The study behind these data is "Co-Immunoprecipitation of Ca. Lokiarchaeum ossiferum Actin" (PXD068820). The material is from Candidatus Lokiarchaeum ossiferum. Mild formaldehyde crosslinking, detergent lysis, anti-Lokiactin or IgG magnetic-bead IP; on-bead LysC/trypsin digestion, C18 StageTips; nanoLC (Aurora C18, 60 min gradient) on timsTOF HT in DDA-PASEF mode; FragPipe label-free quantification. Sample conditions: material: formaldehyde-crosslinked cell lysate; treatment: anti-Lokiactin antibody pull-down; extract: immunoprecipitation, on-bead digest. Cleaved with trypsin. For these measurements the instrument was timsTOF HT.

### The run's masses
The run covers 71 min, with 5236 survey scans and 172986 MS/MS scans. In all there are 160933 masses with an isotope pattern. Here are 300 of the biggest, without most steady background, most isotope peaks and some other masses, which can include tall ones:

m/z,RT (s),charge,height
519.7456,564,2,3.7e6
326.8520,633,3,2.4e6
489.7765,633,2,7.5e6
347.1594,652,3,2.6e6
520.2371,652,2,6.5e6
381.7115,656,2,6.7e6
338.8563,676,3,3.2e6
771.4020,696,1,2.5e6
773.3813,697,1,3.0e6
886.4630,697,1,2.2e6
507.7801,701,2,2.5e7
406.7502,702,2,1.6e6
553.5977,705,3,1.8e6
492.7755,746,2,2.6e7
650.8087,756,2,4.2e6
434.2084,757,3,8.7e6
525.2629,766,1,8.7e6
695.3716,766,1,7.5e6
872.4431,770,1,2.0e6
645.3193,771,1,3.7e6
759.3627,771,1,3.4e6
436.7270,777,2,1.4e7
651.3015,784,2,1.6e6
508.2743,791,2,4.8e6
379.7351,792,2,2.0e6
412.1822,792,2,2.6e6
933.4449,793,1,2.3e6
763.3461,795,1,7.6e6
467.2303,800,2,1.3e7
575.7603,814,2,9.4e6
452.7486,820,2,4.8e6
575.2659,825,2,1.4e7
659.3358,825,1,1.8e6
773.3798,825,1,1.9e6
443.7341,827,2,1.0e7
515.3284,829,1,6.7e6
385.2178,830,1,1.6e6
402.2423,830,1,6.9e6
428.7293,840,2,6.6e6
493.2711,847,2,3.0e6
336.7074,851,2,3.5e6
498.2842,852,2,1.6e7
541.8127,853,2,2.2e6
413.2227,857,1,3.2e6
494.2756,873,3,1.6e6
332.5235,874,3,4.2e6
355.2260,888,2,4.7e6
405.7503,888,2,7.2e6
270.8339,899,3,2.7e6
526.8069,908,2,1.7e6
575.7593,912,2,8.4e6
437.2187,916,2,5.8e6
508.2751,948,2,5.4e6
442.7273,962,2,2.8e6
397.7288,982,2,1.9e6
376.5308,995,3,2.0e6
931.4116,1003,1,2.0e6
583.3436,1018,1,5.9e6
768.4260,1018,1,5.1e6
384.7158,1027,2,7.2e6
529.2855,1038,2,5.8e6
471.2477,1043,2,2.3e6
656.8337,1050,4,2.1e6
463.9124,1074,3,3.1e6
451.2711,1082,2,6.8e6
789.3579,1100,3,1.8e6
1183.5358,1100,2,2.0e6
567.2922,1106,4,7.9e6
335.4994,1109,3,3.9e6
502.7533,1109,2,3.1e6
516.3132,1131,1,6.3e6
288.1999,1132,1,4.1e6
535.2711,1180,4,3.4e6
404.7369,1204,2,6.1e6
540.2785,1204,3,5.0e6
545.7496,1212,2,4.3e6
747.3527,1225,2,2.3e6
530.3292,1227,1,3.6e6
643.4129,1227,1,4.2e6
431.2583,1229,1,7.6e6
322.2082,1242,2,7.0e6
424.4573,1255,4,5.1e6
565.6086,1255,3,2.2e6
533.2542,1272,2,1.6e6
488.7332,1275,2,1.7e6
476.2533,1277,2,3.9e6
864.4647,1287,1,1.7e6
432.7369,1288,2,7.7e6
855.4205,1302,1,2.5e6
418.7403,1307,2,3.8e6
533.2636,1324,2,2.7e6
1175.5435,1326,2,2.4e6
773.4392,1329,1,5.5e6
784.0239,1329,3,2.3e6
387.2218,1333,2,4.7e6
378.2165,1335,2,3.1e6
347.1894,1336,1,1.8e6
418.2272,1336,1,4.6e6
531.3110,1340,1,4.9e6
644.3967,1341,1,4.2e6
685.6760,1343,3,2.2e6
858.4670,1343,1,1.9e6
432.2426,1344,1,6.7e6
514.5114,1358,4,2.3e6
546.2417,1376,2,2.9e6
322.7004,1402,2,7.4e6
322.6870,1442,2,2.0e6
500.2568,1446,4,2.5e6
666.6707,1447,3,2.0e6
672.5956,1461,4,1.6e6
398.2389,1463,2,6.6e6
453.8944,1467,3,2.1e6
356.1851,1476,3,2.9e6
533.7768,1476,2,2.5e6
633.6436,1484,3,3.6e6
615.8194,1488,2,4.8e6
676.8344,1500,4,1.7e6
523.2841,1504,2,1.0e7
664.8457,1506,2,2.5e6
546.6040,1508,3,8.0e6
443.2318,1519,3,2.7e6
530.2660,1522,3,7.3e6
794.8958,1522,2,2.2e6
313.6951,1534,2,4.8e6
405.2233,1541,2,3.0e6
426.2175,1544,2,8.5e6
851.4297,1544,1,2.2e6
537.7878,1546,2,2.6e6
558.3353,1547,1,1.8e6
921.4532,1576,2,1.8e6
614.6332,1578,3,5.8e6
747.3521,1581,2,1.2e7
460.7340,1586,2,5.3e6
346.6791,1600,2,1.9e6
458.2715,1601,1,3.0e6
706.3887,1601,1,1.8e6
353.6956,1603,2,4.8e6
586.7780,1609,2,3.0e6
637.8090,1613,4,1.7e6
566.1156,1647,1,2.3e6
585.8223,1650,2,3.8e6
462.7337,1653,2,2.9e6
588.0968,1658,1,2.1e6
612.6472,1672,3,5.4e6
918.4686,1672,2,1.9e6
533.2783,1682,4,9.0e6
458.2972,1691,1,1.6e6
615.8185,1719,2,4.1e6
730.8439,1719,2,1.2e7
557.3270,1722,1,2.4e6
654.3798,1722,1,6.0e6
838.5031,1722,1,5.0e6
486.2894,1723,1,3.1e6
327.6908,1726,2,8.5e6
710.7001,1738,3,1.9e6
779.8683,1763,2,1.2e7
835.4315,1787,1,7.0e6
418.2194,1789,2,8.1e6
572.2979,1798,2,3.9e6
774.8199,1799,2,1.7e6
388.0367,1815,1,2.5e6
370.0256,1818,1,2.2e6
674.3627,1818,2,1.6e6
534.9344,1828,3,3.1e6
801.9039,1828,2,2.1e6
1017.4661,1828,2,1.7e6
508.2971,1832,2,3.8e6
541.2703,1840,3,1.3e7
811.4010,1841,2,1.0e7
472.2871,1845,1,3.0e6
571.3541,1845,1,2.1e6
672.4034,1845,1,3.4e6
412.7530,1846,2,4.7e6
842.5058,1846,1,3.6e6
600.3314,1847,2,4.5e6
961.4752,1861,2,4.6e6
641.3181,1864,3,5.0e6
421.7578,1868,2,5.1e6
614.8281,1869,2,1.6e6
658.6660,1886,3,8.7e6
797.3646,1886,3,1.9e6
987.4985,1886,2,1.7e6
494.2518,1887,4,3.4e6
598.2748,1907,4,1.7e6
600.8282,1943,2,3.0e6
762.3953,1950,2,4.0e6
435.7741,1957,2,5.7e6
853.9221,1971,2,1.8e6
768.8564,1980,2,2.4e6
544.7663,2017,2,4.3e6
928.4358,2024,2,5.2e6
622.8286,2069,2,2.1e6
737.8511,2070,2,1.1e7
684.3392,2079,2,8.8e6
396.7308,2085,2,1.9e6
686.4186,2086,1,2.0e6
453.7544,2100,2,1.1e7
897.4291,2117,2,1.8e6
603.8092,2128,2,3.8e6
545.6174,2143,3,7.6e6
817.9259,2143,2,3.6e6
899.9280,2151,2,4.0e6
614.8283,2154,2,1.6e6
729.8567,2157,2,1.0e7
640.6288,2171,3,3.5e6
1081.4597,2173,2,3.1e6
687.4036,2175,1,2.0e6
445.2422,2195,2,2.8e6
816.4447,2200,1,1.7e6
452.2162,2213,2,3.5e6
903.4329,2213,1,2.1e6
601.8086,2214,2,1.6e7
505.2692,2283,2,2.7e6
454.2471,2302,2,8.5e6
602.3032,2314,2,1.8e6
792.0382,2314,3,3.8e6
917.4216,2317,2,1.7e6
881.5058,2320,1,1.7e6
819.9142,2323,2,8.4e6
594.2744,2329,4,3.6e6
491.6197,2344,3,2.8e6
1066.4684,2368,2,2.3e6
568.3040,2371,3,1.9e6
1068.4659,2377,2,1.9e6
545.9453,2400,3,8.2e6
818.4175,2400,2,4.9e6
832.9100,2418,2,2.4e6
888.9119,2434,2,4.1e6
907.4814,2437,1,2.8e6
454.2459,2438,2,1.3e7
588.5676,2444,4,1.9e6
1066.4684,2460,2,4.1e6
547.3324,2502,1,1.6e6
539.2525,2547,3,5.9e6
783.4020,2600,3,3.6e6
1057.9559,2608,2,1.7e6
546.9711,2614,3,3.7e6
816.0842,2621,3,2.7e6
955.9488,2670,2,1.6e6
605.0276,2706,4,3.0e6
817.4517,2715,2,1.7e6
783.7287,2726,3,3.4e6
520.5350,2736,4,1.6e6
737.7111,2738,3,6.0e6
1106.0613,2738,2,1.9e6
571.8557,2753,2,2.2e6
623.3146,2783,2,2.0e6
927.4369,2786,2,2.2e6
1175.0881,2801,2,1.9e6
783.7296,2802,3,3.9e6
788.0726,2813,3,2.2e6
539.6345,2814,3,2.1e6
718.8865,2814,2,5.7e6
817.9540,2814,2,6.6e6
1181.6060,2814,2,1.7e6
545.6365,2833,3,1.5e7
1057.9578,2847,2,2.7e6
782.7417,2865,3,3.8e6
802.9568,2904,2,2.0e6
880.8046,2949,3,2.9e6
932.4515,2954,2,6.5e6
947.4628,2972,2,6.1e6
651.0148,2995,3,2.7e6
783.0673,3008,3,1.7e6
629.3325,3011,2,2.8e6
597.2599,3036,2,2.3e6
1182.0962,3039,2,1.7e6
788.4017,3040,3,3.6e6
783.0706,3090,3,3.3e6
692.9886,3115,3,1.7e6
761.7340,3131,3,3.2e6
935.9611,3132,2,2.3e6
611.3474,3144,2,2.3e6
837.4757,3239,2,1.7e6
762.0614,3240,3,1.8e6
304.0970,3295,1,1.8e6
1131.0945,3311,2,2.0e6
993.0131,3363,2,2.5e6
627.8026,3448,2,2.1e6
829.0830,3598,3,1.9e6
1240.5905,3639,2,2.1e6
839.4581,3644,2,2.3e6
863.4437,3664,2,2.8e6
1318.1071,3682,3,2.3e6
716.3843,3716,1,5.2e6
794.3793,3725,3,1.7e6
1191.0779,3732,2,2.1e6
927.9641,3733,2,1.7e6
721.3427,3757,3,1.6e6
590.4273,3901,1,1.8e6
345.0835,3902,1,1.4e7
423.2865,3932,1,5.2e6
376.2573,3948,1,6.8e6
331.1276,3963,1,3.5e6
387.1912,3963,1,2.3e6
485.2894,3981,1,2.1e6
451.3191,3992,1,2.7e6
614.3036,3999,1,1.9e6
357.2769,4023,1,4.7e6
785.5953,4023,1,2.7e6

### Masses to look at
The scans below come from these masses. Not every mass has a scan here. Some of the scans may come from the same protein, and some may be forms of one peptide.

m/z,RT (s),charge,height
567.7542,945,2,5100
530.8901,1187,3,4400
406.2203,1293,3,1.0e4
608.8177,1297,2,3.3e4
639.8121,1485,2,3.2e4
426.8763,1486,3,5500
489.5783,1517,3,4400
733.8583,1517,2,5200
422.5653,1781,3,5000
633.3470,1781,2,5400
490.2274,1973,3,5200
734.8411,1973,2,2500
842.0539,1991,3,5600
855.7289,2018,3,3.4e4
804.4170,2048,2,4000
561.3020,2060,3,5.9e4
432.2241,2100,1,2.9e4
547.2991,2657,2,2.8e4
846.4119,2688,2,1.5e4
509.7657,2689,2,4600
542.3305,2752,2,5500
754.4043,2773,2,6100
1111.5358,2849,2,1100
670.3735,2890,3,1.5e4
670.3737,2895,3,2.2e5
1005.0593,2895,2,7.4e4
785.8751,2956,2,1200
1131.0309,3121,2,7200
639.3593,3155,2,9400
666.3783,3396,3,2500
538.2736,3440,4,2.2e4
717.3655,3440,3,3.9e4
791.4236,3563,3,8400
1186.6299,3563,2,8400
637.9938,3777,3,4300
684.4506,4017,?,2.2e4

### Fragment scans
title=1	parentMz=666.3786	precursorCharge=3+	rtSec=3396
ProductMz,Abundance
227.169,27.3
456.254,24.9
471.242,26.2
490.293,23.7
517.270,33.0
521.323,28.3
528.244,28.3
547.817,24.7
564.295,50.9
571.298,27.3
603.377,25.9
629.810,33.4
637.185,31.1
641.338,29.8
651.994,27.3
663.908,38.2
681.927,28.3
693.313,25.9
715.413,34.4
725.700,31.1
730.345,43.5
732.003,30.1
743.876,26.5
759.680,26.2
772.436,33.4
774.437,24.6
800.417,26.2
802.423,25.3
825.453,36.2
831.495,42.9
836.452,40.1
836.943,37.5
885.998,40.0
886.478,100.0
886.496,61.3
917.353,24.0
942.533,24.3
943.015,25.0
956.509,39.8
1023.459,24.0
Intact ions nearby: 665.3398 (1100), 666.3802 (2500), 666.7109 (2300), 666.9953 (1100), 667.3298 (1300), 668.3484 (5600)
Assigned peaks:
| m/z | ion |
|---|---|
| 490.293 | y4 |
| 521.323 | y9++ |
| 603.377 | y5 |
| 641.338 | b12++ |
| 831.495 | y7 |
| 836.452 | y15++ |
| 885.998 | y16++ |
| 886.496 | y16++ isotope |
| 942.533 | y17++ |
| 956.509 | b9 |
Matches:
* IIVENSGKDPLDIITTLR (confidence 90%)
From: Thermosome subunit alpha (NEF87_002697, A0ABY6HSC2)

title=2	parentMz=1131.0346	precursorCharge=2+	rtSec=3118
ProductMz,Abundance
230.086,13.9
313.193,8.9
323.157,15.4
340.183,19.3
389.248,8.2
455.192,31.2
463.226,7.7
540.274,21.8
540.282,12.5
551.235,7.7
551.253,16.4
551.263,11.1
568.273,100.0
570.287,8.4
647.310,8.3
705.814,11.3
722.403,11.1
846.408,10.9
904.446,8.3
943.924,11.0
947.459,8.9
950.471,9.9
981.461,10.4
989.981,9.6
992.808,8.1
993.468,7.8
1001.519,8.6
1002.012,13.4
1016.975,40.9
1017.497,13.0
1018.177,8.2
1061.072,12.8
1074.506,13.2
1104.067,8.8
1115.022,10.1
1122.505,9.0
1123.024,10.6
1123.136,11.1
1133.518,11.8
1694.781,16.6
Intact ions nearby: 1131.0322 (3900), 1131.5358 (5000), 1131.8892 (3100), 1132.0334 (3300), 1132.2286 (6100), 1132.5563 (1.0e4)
Assigned peaks:
| m/z | ion |
|---|---|
| 455.192 | b4 |
| 540.274 | a5 |
| 551.253 | b5-NH3 |
| 568.273 | b5 |
| 647.310 | b6-H2O |
| 722.403 | y6 |
| 1016.975 | y18++ |
| 1122.505 | prec-NH3++ |
Matches:
* NNPEIPEDDDITDASFIIDK (confidence 60%)
From: DNA topoisomerase (ATP-hydrolyzing) (NEF87_004585, A0ABY6HXQ4), if the peptide is right

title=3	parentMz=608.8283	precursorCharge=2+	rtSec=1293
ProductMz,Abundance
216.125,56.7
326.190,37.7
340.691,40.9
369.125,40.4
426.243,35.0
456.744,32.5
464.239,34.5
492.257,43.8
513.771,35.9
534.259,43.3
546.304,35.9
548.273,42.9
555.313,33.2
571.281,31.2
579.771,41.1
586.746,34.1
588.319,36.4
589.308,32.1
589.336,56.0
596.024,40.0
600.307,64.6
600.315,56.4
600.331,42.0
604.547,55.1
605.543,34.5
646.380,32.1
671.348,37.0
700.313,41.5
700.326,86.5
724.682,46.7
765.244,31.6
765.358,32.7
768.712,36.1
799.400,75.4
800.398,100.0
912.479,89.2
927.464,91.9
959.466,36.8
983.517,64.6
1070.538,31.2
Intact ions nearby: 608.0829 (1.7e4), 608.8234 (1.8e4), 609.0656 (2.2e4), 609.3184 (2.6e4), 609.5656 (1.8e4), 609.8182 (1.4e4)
Assigned peaks:
| m/z | ion |
|---|---|
| 456.744 | b8++ |
| 492.257 | b9++ |
| 571.281 | b5 |
| 600.315 | prec-NH3++ |
| 646.380 | y6 |
| 700.326 | b6 |
| 799.400 | b7 |
| 912.479 | b8 |
| 983.517 | b9 |
| 1070.538 | b10 |
Matches:
* LREGDEVIASK (confidence 99%)
From: DNA topoisomerase (ATP-hydrolyzing) (NEF87_004585, A0ABY6HXQ4)

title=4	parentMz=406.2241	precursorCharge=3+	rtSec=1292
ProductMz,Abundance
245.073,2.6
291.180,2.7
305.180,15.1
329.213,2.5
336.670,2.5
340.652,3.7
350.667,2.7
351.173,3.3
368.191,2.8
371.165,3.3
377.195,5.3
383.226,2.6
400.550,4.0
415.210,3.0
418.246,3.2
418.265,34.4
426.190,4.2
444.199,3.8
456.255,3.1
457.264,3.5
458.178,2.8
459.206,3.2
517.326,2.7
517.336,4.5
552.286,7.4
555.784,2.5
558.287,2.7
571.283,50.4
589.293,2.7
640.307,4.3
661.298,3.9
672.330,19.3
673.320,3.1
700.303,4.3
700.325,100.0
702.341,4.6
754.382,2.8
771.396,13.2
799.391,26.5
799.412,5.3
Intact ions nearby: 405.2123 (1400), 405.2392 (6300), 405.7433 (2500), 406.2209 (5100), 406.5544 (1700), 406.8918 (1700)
The same neutral mass as scan 3, in a different charge state and at about the same time. Recurring here: scan 3's b5, b6 and b7.
Assigned peaks:
| m/z | ion |
|---|---|
| 305.180 | y3 |
| 350.667 | b6++ |
| 400.550 | prec-NH3+++ |
| 418.265 | y4 |
| 456.255 | b4 |
| 517.336 | y5 |
| 552.286 | y10++ |
| 571.283 | b5 |
| 672.330 | a6 |
| 700.325 | b6 |
| 771.396 | a7 |
| 799.391 | b7 |
Matches:
* LREGDEVIASK (confidence 99%)
From: DNA topoisomerase (ATP-hydrolyzing) (NEF87_004585, A0ABY6HXQ4)

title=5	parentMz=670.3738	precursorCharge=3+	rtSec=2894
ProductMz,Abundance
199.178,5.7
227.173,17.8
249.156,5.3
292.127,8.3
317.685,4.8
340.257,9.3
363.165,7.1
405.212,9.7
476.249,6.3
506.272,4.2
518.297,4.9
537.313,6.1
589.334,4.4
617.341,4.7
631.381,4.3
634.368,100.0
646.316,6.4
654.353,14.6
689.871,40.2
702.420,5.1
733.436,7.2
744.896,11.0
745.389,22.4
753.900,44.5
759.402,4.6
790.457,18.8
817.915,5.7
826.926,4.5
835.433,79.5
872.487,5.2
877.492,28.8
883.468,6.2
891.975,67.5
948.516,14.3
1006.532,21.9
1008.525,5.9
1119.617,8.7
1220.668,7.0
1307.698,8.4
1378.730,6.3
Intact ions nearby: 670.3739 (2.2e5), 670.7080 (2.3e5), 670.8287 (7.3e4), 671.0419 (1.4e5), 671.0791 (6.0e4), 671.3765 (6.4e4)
Assigned peaks:
| m/z | ion |
|---|---|
| 199.178 | a2 |
| 227.173 | b2 |
| 317.685 | y5++ |
| 340.257 | b3 |
| 537.313 | y4 |
| 617.341 | y5-NH3 |
| 634.368 | y5 |
| 654.353 | y12++ |
| 689.871 | y13++ |
| 733.436 | y6 |
| 790.457 | y7 |
| 826.926 | y15-NH3++ |
| 877.492 | y8 |
| 883.468 | y16-NH3++ |
| 1006.532 | y9 |
| 1119.617 | y10 |
| 1220.668 | y11 |
| 1307.698 | y12 |
| 1378.730 | y13 |
Matches:
* LLIYKASTLESGVPSRFK (confidence 90%)

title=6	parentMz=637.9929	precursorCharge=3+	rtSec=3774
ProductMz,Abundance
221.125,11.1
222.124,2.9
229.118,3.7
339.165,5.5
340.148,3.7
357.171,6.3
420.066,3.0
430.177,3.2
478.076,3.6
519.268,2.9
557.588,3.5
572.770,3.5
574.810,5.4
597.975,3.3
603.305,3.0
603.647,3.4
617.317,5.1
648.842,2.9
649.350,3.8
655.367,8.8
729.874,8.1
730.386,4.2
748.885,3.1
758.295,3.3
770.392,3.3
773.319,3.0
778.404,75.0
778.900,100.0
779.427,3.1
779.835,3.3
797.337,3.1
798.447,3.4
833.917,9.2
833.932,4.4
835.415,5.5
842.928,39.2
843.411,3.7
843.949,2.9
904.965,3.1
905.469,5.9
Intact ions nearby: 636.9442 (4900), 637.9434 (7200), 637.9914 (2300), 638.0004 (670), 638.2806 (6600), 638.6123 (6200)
Assigned peaks:
| m/z | ion |
|---|---|
| 339.165 | b3-H2O |
| 340.148 | b3-NH3 |
| 357.171 | b3 |
| 519.268 | y12+++ |
| 574.810 | y9++ |
| 655.367 | y5-NH3 |
| 729.874 | y11++ |
| 778.404 | y12++ |
| 778.900 | y12++ isotope |
| 833.917 | y13-H2O++ |
| 842.928 | y13++ |
Matches:
* NLEPYFESFINNLRR (confidence 90%)
From: Keratin, type II cytoskeletal 1 (KRT1, P04264, Homo sapiens) (or a close relative), a common contaminant

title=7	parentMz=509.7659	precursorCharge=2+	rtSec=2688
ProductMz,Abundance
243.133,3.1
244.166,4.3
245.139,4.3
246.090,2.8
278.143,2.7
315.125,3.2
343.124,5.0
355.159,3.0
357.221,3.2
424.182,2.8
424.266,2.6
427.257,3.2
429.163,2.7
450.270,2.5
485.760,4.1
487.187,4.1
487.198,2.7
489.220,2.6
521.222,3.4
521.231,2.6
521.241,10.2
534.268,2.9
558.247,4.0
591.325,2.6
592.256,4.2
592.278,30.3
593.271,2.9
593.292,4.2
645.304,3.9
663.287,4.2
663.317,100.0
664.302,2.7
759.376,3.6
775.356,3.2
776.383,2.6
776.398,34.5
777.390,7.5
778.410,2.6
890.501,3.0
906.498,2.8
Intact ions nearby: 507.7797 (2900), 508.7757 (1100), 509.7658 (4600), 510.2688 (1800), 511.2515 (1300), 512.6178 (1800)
Assigned peaks:
| m/z | ion |
|---|---|
| 243.133 | b2 |
| 246.090 | NM internal |
| 427.257 | b4 |
| 521.241 | y4 |
| 592.278 | y5 |
| 645.304 | y6-H2O |
| 663.317 | y6 |
| 759.376 | y7-NH3 |
| 776.398 | y7 |
Matches:
* (ac)-SLLAAENMK (confidence 99%)
From: Transcription regulator TrmB C-terminal domain-containing protein (NEF87_003930, A0ABY6HW55)

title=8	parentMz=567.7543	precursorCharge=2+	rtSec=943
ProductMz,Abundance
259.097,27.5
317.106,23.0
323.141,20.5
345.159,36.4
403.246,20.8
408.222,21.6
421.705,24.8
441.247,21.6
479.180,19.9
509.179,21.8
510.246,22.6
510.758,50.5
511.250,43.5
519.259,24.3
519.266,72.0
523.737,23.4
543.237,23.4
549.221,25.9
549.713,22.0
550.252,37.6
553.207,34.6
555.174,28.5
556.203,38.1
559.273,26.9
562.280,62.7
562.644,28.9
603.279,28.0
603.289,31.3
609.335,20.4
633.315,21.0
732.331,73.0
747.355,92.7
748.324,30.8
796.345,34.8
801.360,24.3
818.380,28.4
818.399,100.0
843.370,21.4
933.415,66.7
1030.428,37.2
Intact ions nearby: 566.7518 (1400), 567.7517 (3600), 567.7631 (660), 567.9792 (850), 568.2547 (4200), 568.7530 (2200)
Assigned peaks:
| m/z | ion |
|---|---|
| 317.106 | b3 |
| 345.159 | AC(cam)L internal |
| 556.203 | b6-NH3 |
| 562.280 | y4 |
| 633.315 | y5 |
| 747.355 | y6 |
| 801.360 | y7-NH3 |
| 818.399 | y7 |
| 933.415 | y8 |
Matches:
* NSDANAC(cam)LNR (confidence 99%)
From: DNA topoisomerase (ATP-hydrolyzing) (NEF87_004585, A0ABY6HXQ4)

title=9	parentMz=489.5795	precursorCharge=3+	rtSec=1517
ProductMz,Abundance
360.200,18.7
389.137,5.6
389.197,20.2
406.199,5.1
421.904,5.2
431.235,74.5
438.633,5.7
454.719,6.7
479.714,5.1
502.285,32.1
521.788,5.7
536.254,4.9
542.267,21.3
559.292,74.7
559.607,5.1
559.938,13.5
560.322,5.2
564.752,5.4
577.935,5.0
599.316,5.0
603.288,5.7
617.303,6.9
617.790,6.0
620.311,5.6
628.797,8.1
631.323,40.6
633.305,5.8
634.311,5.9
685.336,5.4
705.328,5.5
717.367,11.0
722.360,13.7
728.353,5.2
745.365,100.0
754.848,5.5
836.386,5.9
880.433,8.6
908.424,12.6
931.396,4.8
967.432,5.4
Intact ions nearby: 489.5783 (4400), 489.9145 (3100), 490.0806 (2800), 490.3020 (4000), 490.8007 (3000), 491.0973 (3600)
Assigned peaks:
| m/z | ion |
|---|---|
| 360.200 | y3 |
| 389.197 | b3 |
| 431.235 | y4 |
| 454.719 | b7++ |
| 502.285 | b4 |
| 542.267 | y5-NH3 |
| 559.292 | y5 |
| 631.323 | b5 |
| 705.328 | y6-NH3 |
| 717.367 | a6 |
| 722.360 | y6 |
| 745.365 | b6 |
| 836.386 | y7 |
| 880.433 | a7 |
| 908.424 | b7 |
Matches:
* RMTLENYQAQGR (confidence 99%)
From: DNA topoisomerase (ATP-hydrolyzing) (NEF87_004585, A0ABY6HXQ4)

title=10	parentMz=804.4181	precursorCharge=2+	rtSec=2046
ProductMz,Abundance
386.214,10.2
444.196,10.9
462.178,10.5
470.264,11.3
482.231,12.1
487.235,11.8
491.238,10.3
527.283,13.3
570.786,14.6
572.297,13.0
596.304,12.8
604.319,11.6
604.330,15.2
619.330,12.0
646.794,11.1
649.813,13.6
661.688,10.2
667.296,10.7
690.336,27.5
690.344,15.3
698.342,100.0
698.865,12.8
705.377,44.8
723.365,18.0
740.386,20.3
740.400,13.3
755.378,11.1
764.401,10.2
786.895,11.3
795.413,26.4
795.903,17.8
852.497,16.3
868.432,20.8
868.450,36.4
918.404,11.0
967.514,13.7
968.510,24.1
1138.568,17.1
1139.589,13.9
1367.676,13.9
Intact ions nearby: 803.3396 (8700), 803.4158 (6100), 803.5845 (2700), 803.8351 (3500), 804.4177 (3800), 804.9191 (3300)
Assigned peaks:
| m/z | ion |
|---|---|
| 470.264 | b4 |
| 491.238 | y4 |
| 527.283 | b5 |
| 604.330 | y5 |
| 698.342 | y12++ |
| 705.377 | y6 |
| 723.365 | b7-NH3 |
| 740.400 | b7 |
| 795.413 | prec-H2O++ |
| 795.903 | prec-NH3++ |
| 868.450 | y7 |
| 967.514 | y8 |
| 1138.568 | y10 |
Matches:
* VLQEGNVYTIQDTK (confidence 99%)
From: Metanogen output domain-containing protein (NEF87_004519, A0ABY6HXH9)

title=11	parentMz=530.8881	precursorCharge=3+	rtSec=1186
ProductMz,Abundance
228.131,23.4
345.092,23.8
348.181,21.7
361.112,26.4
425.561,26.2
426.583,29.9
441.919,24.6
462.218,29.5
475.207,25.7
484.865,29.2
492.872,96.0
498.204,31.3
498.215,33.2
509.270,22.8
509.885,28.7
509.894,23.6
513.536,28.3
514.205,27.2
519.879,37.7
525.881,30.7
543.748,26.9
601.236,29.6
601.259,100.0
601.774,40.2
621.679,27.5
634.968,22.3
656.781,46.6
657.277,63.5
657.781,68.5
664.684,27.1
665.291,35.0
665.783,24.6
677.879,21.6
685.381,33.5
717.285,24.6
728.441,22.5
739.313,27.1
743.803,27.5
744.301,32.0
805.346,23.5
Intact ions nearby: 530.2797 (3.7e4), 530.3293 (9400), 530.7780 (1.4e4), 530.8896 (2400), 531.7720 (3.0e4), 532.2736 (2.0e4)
Assigned peaks:
| m/z | ion |
|---|---|
| 348.181 | y5++ |
| 492.872 | y11+++ |
| 543.748 | y8++ |
| 601.259 | y9++ |
| 656.781 | y10-NH3++ |
| 657.277 | y10-NH3++ isotope |
| 657.781 | y10-NH3++ 2nd isotope |
| 665.291 | y10++ |
Matches:
* NM(ox)QDM(diox)VEDYRNK (confidence 40%)
From: Keratin, type II cytoskeletal 1 (KRT1, P04264, Homo sapiens) (or a close relative), a common contaminant, if the peptide is right

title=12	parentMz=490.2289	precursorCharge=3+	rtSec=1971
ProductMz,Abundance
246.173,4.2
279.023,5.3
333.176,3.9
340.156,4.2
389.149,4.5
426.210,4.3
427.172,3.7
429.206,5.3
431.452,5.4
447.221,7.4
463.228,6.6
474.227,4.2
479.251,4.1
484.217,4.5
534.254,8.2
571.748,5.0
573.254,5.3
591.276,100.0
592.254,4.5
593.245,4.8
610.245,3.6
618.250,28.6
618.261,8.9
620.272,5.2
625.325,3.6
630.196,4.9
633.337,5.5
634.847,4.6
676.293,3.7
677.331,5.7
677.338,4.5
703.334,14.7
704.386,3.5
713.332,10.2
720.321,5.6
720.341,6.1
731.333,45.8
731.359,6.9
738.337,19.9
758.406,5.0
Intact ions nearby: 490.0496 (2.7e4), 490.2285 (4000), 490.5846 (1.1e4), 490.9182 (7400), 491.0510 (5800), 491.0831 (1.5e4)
Assigned peaks:
| m/z | ion |
|---|---|
| 333.176 | y3 |
| 340.156 | b3 |
| 426.210 | y9++ |
| 429.206 | y5-H2O |
| 447.221 | y5 |
| 484.217 | prec-H2O+++ |
| 534.254 | y6 |
| 573.254 | y7-H2O |
| 591.276 | y7 |
| 618.250 | b5 |
| 703.334 | a6 |
| 713.332 | b6-H2O |
| 720.341 | y8-H2O |
| 731.333 | b6 |
| 738.337 | y8 |
Matches:
* THTYDLFGSGGGEK (confidence 99%)
From: Iron-sulfur cluster carrier protein (NEF87_003277, A0ABY6HVV8)

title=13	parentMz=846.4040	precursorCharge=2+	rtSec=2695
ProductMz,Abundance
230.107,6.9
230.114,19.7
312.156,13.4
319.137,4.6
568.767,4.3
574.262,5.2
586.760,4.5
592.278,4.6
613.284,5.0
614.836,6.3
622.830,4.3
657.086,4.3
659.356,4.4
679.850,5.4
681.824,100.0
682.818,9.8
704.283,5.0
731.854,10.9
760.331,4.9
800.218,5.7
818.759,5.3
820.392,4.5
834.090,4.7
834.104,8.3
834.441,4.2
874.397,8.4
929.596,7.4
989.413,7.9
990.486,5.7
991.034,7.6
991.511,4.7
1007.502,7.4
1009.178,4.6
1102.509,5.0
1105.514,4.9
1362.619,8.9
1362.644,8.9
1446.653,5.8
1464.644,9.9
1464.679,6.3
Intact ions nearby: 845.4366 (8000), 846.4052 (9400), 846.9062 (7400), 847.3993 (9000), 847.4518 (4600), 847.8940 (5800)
Assigned peaks:
| m/z | ion |
|---|---|
| 312.156 | b3-H2O |
| 568.767 | y9++ |
| 681.824 | y11++ |
| 990.486 | y8-NH3 |
| 1007.502 | y8 |
| 1362.644 | y11 |
Matches:
* ETVPEEDC(cam)VIMITR (confidence 60%)
From: DNA topoisomerase (ATP-hydrolyzing) (NEF87_004585, A0ABY6HXQ4), if the peptide is right

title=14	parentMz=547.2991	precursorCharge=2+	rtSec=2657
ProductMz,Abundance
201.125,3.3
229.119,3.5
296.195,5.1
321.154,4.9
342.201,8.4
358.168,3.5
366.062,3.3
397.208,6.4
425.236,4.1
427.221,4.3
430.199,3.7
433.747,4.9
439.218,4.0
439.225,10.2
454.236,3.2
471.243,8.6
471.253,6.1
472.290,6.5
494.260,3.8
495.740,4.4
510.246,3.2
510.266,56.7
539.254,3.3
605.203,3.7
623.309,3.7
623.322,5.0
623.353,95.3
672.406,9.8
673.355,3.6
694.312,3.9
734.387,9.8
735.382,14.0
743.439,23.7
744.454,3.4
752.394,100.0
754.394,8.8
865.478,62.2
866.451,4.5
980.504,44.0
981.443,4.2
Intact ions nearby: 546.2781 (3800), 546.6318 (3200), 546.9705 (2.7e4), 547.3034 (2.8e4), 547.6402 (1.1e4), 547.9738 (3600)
Assigned peaks:
| m/z | ion |
|---|---|
| 201.125 | a2 |
| 229.119 | b2 |
| 321.154 | y2-NH3 |
| 342.201 | b3 |
| 439.225 | y3 |
| 471.243 | b4 |
| 510.266 | y4 |
| 623.353 | y5 |
| 734.387 | y6-H2O |
| 752.394 | y6 |
| 865.478 | y7 |
| 980.504 | y8 |
Matches:
* LDLEIATYR (confidence 95%)
* LDIEIATYR (confidence 5%)
From: Keratin, type II cytoskeletal 1 (KRT1, P04264, Homo sapiens) (or a close relative), a common contaminant

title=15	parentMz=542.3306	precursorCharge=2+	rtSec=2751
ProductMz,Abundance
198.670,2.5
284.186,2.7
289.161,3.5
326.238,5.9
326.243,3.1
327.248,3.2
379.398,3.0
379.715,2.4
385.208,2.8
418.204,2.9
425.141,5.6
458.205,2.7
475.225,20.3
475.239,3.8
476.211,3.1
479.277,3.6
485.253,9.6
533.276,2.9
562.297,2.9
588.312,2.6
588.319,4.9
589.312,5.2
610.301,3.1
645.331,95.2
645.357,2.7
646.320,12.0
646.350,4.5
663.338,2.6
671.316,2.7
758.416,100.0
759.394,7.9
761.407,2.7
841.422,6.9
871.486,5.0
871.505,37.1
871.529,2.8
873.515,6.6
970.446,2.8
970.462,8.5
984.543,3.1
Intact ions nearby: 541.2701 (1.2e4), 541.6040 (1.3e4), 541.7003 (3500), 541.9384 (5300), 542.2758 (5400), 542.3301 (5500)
Assigned peaks:
| m/z | ion |
|---|---|
| 289.161 | y2 |
| 326.243 | b3 |
| 379.715 | y7++ |
| 418.204 | y3 |
| 475.225 | y4 |
| 588.312 | y5 |
| 645.331 | y6 |
| 758.416 | y7 |
| 871.505 | y8 |
Matches:
* VLILGIGENR (confidence 99%)
From: Hydrogenase maturation protease (NEF87_001630, A0ABY6HP97)

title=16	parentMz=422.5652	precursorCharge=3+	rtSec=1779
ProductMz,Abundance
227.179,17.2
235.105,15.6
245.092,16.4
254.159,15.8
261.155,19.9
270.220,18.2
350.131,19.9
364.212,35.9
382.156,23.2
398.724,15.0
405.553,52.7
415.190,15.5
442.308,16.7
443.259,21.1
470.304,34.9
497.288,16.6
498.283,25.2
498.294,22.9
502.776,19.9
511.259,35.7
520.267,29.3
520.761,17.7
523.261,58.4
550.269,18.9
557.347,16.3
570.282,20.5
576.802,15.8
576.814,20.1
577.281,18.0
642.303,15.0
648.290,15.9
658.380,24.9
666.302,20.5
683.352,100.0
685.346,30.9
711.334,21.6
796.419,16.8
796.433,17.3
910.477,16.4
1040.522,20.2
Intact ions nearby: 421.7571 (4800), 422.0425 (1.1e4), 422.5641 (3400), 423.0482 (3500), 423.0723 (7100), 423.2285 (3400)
Assigned peaks:
| m/z | ion |
|---|---|
| 227.179 | b2 |
| 261.155 | y2 |
| 398.724 | y7++ |
| 497.288 | y4 |
| 511.259 | y9-H2O++ |
| 520.267 | y9++ |
| 576.802 | y10++ |
| 683.352 | y6 |
| 796.433 | y7 |
| 910.477 | y8 |
Matches:
* LIENIADHVNK (confidence 99%)
From: DNA topoisomerase (ATP-hydrolyzing) (NEF87_004585, A0ABY6HXQ4)

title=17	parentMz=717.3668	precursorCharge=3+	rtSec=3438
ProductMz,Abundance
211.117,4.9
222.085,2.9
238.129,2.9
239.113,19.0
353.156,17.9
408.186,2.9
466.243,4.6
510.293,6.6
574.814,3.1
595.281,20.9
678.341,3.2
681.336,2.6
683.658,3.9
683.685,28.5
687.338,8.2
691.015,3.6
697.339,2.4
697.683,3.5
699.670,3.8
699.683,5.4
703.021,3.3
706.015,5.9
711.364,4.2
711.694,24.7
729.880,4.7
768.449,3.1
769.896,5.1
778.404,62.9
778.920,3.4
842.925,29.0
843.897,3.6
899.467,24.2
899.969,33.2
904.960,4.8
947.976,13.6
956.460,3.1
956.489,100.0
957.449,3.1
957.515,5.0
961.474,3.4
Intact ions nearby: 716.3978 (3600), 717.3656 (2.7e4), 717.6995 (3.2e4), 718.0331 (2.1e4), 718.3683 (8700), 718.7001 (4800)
Relative to scan 6, this peptide measures about 238.12 Da heavier. Recurring here: scan 6's y9++, y11++, y12++ and y13++. Moved by the same mass: that scan's b3 to 595.281 (b5 here).
Assigned peaks:
| m/z | ion |
|---|---|
| 211.117 | a2 |
| 239.113 | b2 |
| 353.156 | b3 |
| 466.243 | b4 |
| 510.293 | y8++ |
| 574.814 | y9++ |
| 595.281 | b5 |
| 683.685 | y16+++ |
| 711.364 | prec-H2O+++ |
| 711.694 | prec-NH3+++ |
| 729.880 | y11++ |
| 768.449 | y6-NH3 |
| 769.896 | y12-NH3++ |
| 778.404 | y12++ |
| 842.925 | y13++ |
| 899.467 | y14++ |
| 899.969 | y14++ isotope |
| 947.976 | y15-NH3++ |
| 956.489 | y15++ |
Matches:
* THNLEPYFESFINNLRR (confidence 90%)
From: Keratin, type II cytoskeletal 1 (KRT1, P04264, Homo sapiens) (or a close relative), a common contaminant

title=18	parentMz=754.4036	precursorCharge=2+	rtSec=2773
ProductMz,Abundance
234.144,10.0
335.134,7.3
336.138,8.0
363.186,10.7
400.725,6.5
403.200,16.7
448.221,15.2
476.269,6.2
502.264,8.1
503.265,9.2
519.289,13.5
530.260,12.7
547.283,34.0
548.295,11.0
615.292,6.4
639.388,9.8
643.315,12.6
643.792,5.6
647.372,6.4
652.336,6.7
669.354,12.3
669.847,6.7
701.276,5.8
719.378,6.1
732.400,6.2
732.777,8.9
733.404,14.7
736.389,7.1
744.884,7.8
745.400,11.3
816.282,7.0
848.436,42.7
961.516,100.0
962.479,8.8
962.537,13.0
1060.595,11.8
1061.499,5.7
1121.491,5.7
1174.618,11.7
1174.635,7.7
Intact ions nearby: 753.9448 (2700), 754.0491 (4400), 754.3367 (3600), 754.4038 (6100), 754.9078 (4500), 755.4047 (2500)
Assigned peaks:
| m/z | ion |
|---|---|
| 234.144 | y2 |
| 335.134 | GYN internal |
| 363.186 | y3 |
| 448.221 | b4 |
| 476.269 | y4 |
| 519.289 | a5 |
| 530.260 | b5-NH3 |
| 547.283 | b5 |
| 669.354 | y12++ |
| 733.404 | y7 |
| 745.400 | prec-H2O++ |
| 848.436 | y8 |
| 961.516 | y9 |
| 1060.595 | y10 |
| 1174.635 | y11 |
Matches:
* LGYNVIDSAVIESK (confidence 99%)
From: Metanogen output domain-containing protein (NEF87_004519, A0ABY6HXH9)

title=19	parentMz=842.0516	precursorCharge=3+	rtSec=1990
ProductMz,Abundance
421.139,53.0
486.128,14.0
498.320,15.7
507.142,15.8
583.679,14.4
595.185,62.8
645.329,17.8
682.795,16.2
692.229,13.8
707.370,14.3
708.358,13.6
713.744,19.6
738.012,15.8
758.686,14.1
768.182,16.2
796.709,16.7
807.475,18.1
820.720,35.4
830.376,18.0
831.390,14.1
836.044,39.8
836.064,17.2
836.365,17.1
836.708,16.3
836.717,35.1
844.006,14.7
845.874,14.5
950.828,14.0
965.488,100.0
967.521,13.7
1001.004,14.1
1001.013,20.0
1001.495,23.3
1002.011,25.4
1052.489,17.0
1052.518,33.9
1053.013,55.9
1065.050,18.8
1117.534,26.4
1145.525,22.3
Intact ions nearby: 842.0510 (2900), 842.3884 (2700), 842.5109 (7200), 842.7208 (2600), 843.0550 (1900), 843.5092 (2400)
Assigned peaks:
| m/z | ion |
|---|---|
| 421.139 | b4 |
| 595.185 | b6 |
| 692.229 | b7 |
| 708.358 | y15-H2O++ |
| 820.720 | prec-CH4SO+++ |
| 836.044 | prec-H2O+++ |
| 836.365 | prec-NH3+++ |
| 965.488 | y20++ |
| 1001.004 | y21++ |
| 1052.518 | y22++ |
| 1053.013 | y22++ isotope |
| 1145.525 | y24++ |
Matches:
* M(ox)SGECAPNVSVSVSTSHTTISGGGSR (confidence 50%)
From: Keratin, type II cytoskeletal 1 (KRT1, P04264, Homo sapiens) (or a close relative), a common contaminant, if the peptide is right

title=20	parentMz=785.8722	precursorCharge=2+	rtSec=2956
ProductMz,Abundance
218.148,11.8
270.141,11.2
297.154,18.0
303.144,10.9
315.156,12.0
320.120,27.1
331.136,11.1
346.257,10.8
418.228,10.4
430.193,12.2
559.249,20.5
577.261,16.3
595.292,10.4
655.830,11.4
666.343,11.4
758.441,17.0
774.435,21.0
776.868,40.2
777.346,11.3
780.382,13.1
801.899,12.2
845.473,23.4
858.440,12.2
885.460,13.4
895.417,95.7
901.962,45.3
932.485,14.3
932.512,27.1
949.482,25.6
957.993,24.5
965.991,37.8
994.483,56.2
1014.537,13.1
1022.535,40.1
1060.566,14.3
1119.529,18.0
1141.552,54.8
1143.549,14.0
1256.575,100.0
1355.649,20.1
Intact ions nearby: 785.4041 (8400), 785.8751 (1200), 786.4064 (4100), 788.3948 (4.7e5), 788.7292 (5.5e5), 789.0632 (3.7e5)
Assigned peaks:
| m/z | ion |
|---|---|
| 297.154 | b3-H2O |
| 430.193 | b4 |
| 559.249 | b5-H2O |
| 577.261 | b5 |
| 666.343 | y6 |
| 776.868 | prec-H2O++ |
| 780.382 | y7 |
| 895.417 | y8 |
| 994.483 | y9 |
| 1141.552 | y10 |
| 1256.575 | y11 |
| 1355.649 | y12 |
Matches:
* NTVDFVDNFDGSLK (confidence 99%)
From: DNA topoisomerase (ATP-hydrolyzing) (NEF87_004585, A0ABY6HXQ4)

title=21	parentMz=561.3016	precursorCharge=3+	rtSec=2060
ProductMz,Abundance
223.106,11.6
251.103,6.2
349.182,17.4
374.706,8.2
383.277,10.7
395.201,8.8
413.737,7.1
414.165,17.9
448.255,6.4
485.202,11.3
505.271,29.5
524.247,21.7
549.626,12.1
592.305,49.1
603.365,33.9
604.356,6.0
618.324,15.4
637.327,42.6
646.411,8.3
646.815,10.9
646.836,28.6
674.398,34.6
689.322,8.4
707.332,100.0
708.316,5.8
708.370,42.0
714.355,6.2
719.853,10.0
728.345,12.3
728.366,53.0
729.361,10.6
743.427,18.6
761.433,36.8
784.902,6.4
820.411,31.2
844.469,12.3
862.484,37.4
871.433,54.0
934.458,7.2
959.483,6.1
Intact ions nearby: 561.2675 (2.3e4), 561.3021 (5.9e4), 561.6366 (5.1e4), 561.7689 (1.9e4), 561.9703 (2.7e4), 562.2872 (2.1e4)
Assigned peaks:
| m/z | ion |
|---|---|
| 505.271 | b9++ |
| 603.365 | b5 |
| 618.324 | y12++ |
| 674.398 | b6 |
| 743.427 | b7-H2O |
| 761.433 | b7 |
| 844.469 | b8-H2O |
| 862.484 | b8 |
Matches:
* GLIYRASTFASGVPSR (confidence 40%)

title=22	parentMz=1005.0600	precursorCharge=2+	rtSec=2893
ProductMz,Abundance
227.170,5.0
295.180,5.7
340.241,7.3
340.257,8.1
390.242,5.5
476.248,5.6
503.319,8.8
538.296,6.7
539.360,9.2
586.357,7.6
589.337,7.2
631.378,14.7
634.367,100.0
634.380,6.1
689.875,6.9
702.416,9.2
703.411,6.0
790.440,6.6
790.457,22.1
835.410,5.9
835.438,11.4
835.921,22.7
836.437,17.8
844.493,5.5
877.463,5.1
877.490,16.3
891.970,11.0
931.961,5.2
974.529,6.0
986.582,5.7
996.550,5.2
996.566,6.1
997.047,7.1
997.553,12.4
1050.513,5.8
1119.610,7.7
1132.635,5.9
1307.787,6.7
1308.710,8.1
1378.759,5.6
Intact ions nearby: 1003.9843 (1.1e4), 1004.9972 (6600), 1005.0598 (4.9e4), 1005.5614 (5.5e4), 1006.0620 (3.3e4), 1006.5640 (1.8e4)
The same neutral mass as scan 5, in a different charge state and at about the same time. The peaks in common include scan 5's b3, y5, y7, y8, y10, y13 and y13++.
Assigned peaks:
| m/z | ion |
|---|---|
| 340.257 | b3 |
| 503.319 | b4 |
| 634.367 | y5 |
| 689.875 | y13++ |
| 790.457 | y7 |
| 835.438 | y15++ |
| 877.490 | y8 |
| 986.582 | b9-NH3 |
| 996.566 | prec-NH3++ |
| 1119.610 | y10 |
| 1378.759 | y13 |
Matches:
* LLIYKASTLESGVPSRFK (confidence 90%)

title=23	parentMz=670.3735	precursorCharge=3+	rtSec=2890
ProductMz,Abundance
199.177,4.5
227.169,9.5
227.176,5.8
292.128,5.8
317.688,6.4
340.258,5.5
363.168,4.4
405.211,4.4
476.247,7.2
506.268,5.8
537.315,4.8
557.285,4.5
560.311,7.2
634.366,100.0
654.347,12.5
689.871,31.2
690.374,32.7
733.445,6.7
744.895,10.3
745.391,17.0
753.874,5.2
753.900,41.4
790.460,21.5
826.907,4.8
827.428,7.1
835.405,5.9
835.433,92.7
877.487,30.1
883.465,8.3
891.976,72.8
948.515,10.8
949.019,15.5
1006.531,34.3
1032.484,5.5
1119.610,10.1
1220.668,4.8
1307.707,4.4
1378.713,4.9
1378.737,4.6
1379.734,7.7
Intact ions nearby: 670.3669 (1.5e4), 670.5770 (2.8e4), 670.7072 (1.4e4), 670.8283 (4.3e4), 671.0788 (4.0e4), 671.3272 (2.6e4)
The same precursor as scan 5 and at about the same time. Shared peaks include scan 5's y8, y9, y10, y11, y12, y12++, y13 and y13++.
Assigned peaks:
| m/z | ion |
|---|---|
| 199.177 | a2 |
| 227.176 | b2 |
| 317.688 | y5++ |
| 340.258 | b3 |
| 537.315 | y4 |
| 560.311 | y10++ |
| 634.366 | y5 |
| 654.347 | y12++ |
| 689.871 | y13++ |
| 690.374 | y13++ isotope |
| 733.445 | y6 |
| 745.391 | y14-NH3++ |
| 790.460 | y7 |
| 835.433 | y15++ |
| 877.487 | y8 |
| 883.465 | y16-NH3++ |
| 891.976 | y16++ |
| 948.515 | y17++ |
| 949.019 | y17++ isotope |
| 1006.531 | y9 |
| 1119.610 | y10 |
| 1220.668 | y11 |
| 1307.707 | y12 |
| 1378.737 | y13 |
Matches:
* LLIYKASTLESGVPSRFK (confidence 90%)

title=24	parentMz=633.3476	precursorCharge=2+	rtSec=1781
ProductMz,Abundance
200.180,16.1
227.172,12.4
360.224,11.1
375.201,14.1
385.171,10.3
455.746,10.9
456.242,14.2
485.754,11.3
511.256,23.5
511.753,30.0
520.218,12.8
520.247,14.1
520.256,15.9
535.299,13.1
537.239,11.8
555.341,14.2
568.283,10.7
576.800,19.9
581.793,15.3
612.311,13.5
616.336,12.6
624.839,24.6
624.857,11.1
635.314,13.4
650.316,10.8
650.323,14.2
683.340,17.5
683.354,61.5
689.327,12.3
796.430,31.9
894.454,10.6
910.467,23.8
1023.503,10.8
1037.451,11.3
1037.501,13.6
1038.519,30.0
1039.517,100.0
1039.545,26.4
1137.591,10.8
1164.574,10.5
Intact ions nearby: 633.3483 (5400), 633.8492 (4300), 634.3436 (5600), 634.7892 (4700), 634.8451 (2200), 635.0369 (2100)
The same neutral mass as scan 16, at another charge and at about the same time. Shared peaks include scan 16's b2, y6, y7, y8, y9++ and y10++.
Assigned peaks:
| m/z | ion |
|---|---|
| 227.172 | b2 |
| 360.224 | y3 |
| 455.746 | y8++ |
| 511.256 | y9-H2O++ |
| 511.753 | y9-NH3++ |
| 520.256 | y9++ |
| 568.283 | y10-NH3++ |
| 576.800 | y10++ |
| 612.311 | y5 |
| 624.839 | prec-NH3++ |
| 683.340 | y6 |
| 796.430 | y7 |
| 910.467 | y8 |
| 1039.517 | y9 |
Matches:
* LIENIADHVNK (confidence 99%)
From: DNA topoisomerase (ATP-hydrolyzing) (NEF87_004585, A0ABY6HXQ4)

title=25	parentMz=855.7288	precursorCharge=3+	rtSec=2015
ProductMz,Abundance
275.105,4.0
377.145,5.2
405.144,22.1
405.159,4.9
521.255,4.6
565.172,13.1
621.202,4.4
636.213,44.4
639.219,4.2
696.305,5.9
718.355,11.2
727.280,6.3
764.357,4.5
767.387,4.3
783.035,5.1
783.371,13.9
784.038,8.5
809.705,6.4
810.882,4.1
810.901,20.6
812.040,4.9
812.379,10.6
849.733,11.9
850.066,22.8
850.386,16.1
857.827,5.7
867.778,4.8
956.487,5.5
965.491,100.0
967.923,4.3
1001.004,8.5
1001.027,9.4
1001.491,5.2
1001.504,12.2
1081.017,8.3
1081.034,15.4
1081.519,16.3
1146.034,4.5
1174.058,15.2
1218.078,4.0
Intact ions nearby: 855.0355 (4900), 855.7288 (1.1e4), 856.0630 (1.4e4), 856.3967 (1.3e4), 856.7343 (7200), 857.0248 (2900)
Assigned peaks:
| m/z | ion |
|---|---|
| 405.144 | b4 |
| 521.255 | y11-H2O++ |
| 565.172 | b5 |
| 636.213 | b6 |
| 783.035 | y24+++ |
| 783.371 | y24+++ isotope |
| 849.733 | prec-H2O+++ |
| 850.066 | prec-NH3+++ |
| 956.487 | y20-H2O++ |
| 965.491 | y20++ |
| 1001.004 | y21++ |
| 1001.504 | y21++ isotope |
| 1081.017 | y22++ |
| 1081.519 | y22++ isotope |
| 1174.058 | y24++ |
Matches:
* MSGEC(cam)APNVSVSVSTSHTTISGGGSR (confidence 60%)
From: Keratin, type II cytoskeletal 1 (KRT1, P04264, Homo sapiens) (or a close relative), a common contaminant, if the peptide is right

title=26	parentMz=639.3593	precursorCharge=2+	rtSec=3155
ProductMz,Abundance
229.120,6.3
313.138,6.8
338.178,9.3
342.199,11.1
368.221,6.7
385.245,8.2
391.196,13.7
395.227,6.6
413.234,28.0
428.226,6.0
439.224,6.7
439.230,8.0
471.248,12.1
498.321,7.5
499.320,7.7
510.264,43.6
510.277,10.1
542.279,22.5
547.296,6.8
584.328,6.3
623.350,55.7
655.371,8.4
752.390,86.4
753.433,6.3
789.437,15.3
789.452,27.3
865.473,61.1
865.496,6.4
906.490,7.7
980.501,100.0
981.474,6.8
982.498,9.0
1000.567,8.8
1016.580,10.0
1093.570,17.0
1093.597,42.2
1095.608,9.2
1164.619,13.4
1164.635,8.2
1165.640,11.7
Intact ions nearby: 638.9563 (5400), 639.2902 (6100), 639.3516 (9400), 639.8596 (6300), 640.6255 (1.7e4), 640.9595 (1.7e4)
Assigned peaks:
| m/z | ion |
|---|---|
| 338.178 | y2 |
| 342.199 | LDL internal |
| 385.245 | a4 |
| 395.227 | b4-H2O |
| 413.234 | b4 |
| 439.230 | y3 |
| 510.264 | y4 |
| 547.296 | y9++ |
| 623.350 | y5 |
| 655.371 | b6 |
| 752.390 | y6 |
| 865.473 | y7 |
| 980.501 | y8 |
| 1093.597 | y9 |
| 1164.619 | y10 |
Matches:
* LALDLEIATYR (confidence 50%)
* LALDIEIATYR (confidence 50%)
From: Keratin, type II cytoskeletal 1 (KRT1, P04264, Homo sapiens) (or a close relative), a common contaminant

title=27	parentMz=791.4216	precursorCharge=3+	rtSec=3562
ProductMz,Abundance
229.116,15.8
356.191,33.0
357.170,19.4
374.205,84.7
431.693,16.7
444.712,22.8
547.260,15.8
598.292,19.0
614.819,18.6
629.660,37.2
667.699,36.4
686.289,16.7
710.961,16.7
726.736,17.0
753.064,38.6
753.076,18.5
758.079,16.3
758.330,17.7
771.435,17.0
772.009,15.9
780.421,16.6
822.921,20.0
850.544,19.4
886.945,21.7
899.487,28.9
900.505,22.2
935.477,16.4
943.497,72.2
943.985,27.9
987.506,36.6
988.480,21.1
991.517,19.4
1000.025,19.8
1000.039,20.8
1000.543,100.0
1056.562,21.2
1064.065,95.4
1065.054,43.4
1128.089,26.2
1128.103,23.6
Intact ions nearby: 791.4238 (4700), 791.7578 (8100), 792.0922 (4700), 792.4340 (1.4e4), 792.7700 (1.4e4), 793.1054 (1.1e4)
Assigned peaks:
| m/z | ion |
|---|---|
| 229.116 | y2-NH3 |
| 374.205 | y3 |
| 886.945 | b14++ |
| 943.497 | b15++ |
| 987.506 | b8 |
| 991.517 | b16-NH3++ |
| 1000.039 | b16++ |
| 1056.562 | y17++ |
| 1064.065 | b17++ |
| 1128.089 | b18++ |
Matches:
* FLEQQNQVLQTKWELLQQV (confidence 85%)
From: Keratin, type II cytoskeletal 1 (KRT1, P04264, Homo sapiens) (or a close relative), a common contaminant

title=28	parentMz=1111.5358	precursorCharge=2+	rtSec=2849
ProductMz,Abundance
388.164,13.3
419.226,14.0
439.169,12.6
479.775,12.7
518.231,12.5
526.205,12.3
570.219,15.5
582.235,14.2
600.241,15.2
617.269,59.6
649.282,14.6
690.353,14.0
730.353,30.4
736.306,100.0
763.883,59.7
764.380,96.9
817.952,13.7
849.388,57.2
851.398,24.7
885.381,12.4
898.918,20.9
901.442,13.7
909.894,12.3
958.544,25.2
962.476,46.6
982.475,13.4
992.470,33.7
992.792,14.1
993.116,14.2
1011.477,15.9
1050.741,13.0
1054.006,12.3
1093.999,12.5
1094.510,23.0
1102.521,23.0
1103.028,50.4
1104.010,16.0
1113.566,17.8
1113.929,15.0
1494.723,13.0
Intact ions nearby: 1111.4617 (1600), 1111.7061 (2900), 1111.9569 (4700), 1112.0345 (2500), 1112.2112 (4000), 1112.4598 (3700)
Assigned peaks:
| m/z | ion |
|---|---|
| 388.164 | b3 |
| 518.231 | y4 |
| 600.241 | b5-NH3 |
| 617.269 | b5 |
| 730.353 | b6 |
| 736.306 | y6 |
| 849.388 | y7 |
| 962.476 | y8 |
| 1102.521 | prec-H2O++ |
| 1103.028 | prec-H2O++ isotope |
Matches:
* QMQTQISETNVILSMDNNR (confidence 90%)
From: Keratin, type II cytoskeletal 1 (KRT1, P04264, Homo sapiens) (or a close relative), a common contaminant

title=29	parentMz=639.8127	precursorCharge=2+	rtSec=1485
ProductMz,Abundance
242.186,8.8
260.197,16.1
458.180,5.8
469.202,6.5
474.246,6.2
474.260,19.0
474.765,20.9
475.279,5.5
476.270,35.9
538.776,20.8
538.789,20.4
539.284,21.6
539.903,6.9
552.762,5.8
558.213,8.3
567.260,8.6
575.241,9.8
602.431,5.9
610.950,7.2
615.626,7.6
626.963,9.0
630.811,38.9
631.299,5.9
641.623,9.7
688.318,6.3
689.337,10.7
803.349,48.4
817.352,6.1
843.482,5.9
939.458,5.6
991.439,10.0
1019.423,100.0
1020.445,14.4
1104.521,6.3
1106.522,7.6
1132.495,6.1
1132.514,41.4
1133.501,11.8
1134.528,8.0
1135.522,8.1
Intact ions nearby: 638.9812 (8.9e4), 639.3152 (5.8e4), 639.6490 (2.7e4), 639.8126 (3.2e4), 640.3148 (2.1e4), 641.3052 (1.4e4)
Assigned peaks:
| m/z | ion |
|---|---|
| 242.186 | y2-H2O |
| 260.197 | y2 |
| 474.260 | y8++ |
| 474.765 | y8++ isotope |
| 476.270 | y4 |
| 558.213 | b5-NH3 |
| 575.241 | b5 |
| 630.811 | prec-H2O++ |
| 631.299 | prec-NH3++ |
| 688.318 | b6 |
| 803.349 | b7 |
| 1019.423 | b9 |
| 1104.521 | a10 |
| 1132.514 | b10 |
Matches:
* SDQ(deam)SRLDSELK (confidence 99%)
From: Keratin, type II cytoskeletal 1 (KRT1, P04264, Homo sapiens) (or a close relative), a common contaminant

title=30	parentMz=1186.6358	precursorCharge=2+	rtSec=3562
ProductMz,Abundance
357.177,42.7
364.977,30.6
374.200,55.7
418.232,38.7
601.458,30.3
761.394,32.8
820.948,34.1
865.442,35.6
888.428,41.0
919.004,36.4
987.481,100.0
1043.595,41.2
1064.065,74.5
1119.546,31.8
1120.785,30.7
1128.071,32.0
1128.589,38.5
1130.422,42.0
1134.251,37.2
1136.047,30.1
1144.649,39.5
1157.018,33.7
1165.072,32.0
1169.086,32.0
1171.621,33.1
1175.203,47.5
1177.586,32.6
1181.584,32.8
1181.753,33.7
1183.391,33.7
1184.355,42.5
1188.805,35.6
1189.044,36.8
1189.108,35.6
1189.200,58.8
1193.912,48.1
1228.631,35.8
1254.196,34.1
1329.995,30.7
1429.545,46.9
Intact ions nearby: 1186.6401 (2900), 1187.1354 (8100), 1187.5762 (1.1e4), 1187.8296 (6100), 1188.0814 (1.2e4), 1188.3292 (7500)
Assigned peaks:
| m/z | ion |
|---|---|
| 357.177 | y3-NH3 |
| 374.200 | y3 |
| 888.428 | b7 |
| 919.004 | y15-H2O++ |
| 987.481 | b8 |
| 1043.595 | y8 |
| 1064.065 | b17++ |
| 1144.649 | y9 |
| 1228.631 | b10 |
Matches:
* FLEQQNQVLQTKWELLQQV (confidence 80%)
From: Keratin, type II cytoskeletal 1 (KRT1, P04264, Homo sapiens) (or a close relative), a common contaminant, if the peptide is right

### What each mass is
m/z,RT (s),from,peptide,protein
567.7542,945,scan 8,NSDANAC(cam)LNR,DNA topoisomerase (ATP-hydrolyzing) (A0ABY6HXQ4)
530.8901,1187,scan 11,NM(ox)QDM(diox)VEDYRNK (only a guess),"KRT1 of Homo sapiens (or a close relative), a contaminant, if the peptide is right"
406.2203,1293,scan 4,LREGDEVIASK,DNA topoisomerase (ATP-hydrolyzing) (A0ABY6HXQ4)
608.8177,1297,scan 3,LREGDEVIASK,DNA topoisomerase (ATP-hydrolyzing) (A0ABY6HXQ4)
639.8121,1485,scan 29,SDQ(deam)SRLDSELK,"KRT1 of Homo sapiens (or a close relative), a contaminant"
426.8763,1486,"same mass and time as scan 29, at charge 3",SDQ(deam)SRLDSELK,"KRT1 of Homo sapiens (or a close relative), a contaminant"
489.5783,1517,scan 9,RMTLENYQAQGR,DNA topoisomerase (ATP-hydrolyzing) (A0ABY6HXQ4)
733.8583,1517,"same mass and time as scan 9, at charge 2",RMTLENYQAQGR,DNA topoisomerase (ATP-hydrolyzing) (A0ABY6HXQ4)
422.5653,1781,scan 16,LIENIADHVNK,DNA topoisomerase (ATP-hydrolyzing) (A0ABY6HXQ4)
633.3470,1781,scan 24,LIENIADHVNK,DNA topoisomerase (ATP-hydrolyzing) (A0ABY6HXQ4)
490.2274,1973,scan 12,THTYDLFGSGGGEK,Iron-sulfur cluster carrier protein (A0ABY6HVV8)
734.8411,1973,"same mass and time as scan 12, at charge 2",THTYDLFGSGGGEK,Iron-sulfur cluster carrier protein (A0ABY6HVV8)
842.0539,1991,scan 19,M(ox)SGECAPNVSVSVSTSHTTISGGGSR (uncertain),"KRT1 of Homo sapiens (or a close relative), a contaminant, if the peptide is right"
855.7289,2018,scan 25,MSGEC(cam)APNVSVSVSTSHTTISGGGSR (uncertain),"KRT1 of Homo sapiens (or a close relative), a contaminant, if the peptide is right"
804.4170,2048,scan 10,VLQEGNVYTIQDTK,Metanogen output domain-containing protein (A0ABY6HXH9)
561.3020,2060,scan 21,GLIYRASTFASGVPSR (only a guess),-
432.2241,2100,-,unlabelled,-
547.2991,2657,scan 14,LDLEIATYR,"KRT1 of Homo sapiens (or a close relative), a contaminant"
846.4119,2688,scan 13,ETVPEEDC(cam)VIMITR (uncertain),"DNA topoisomerase (ATP-hydrolyzing) (A0ABY6HXQ4), if the peptide is right"
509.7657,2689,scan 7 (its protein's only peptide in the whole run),(ac)-SLLAAENMK,Transcription regulator TrmB C-terminal domain-containing protein (A0ABY6HW55) (rests on one peptide)
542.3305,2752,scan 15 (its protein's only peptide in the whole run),VLILGIGENR,Hydrogenase maturation protease (A0ABY6HP97) (rests on one peptide)
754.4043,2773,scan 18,LGYNVIDSAVIESK,Metanogen output domain-containing protein (A0ABY6HXH9)
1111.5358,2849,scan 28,QMQTQISETNVILSMDNNR,"KRT1 of Homo sapiens (or a close relative), a contaminant"
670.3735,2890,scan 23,LLIYKASTLESGVPSRFK,-
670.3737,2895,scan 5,LLIYKASTLESGVPSRFK,-
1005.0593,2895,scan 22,LLIYKASTLESGVPSRFK,-
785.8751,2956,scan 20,NTVDFVDNFDGSLK,DNA topoisomerase (ATP-hydrolyzing) (A0ABY6HXQ4)
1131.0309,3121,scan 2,NNPEIPEDDDITDASFIIDK (uncertain),"DNA topoisomerase (ATP-hydrolyzing) (A0ABY6HXQ4), if the peptide is right"
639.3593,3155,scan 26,LALDLEIATYR (I or L uncertain),"KRT1 of Homo sapiens (or a close relative), a contaminant"
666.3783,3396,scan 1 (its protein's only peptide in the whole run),IIVENSGKDPLDIITTLR,Thermosome subunit alpha (A0ABY6HSC2) (rests on one peptide)
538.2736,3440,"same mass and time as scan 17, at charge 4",THNLEPYFESFINNLRR,"KRT1 of Homo sapiens (or a close relative), a contaminant"
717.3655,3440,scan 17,THNLEPYFESFINNLRR,"KRT1 of Homo sapiens (or a close relative), a contaminant"
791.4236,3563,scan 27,FLEQQNQVLQTKWELLQQV,"KRT1 of Homo sapiens (or a close relative), a contaminant"
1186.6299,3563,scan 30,FLEQQNQVLQTKWELLQQV (uncertain),"KRT1 of Homo sapiens (or a close relative), a contaminant, if the peptide is right"
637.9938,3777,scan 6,NLEPYFESFINNLRR,"KRT1 of Homo sapiens (or a close relative), a contaminant"
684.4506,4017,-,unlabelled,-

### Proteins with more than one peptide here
- Scans 3, 4, 8, 9, 16, 20 and 24: 5 peptides of DNA topoisomerase (ATP-hydrolyzing) (NEF87_004585, A0ABY6HXQ4). These scans cover residues 159-172, 294-304, 331-340, 542-553 and 768-778 of its 861 residues. Scans 2 and 13 may belong here too.
- Scans 6, 14, 17, 26, 27, 28 and 29: 7 peptides of Keratin, type II cytoskeletal 1 (KRT1, P04264, Homo sapiens), a common contaminant. These scans cover residues 200-218, 224-240, 247-257, 325-343 and 473-483 of its 644 residues. Scans 11, 19, 25 and 30 may belong here too.
- Scans 10 and 18: 2 peptides of Metanogen output domain-containing protein (NEF87_004519, A0ABY6HXH9). These scans cover residues 87-100 and 130-143 of its 164 residues.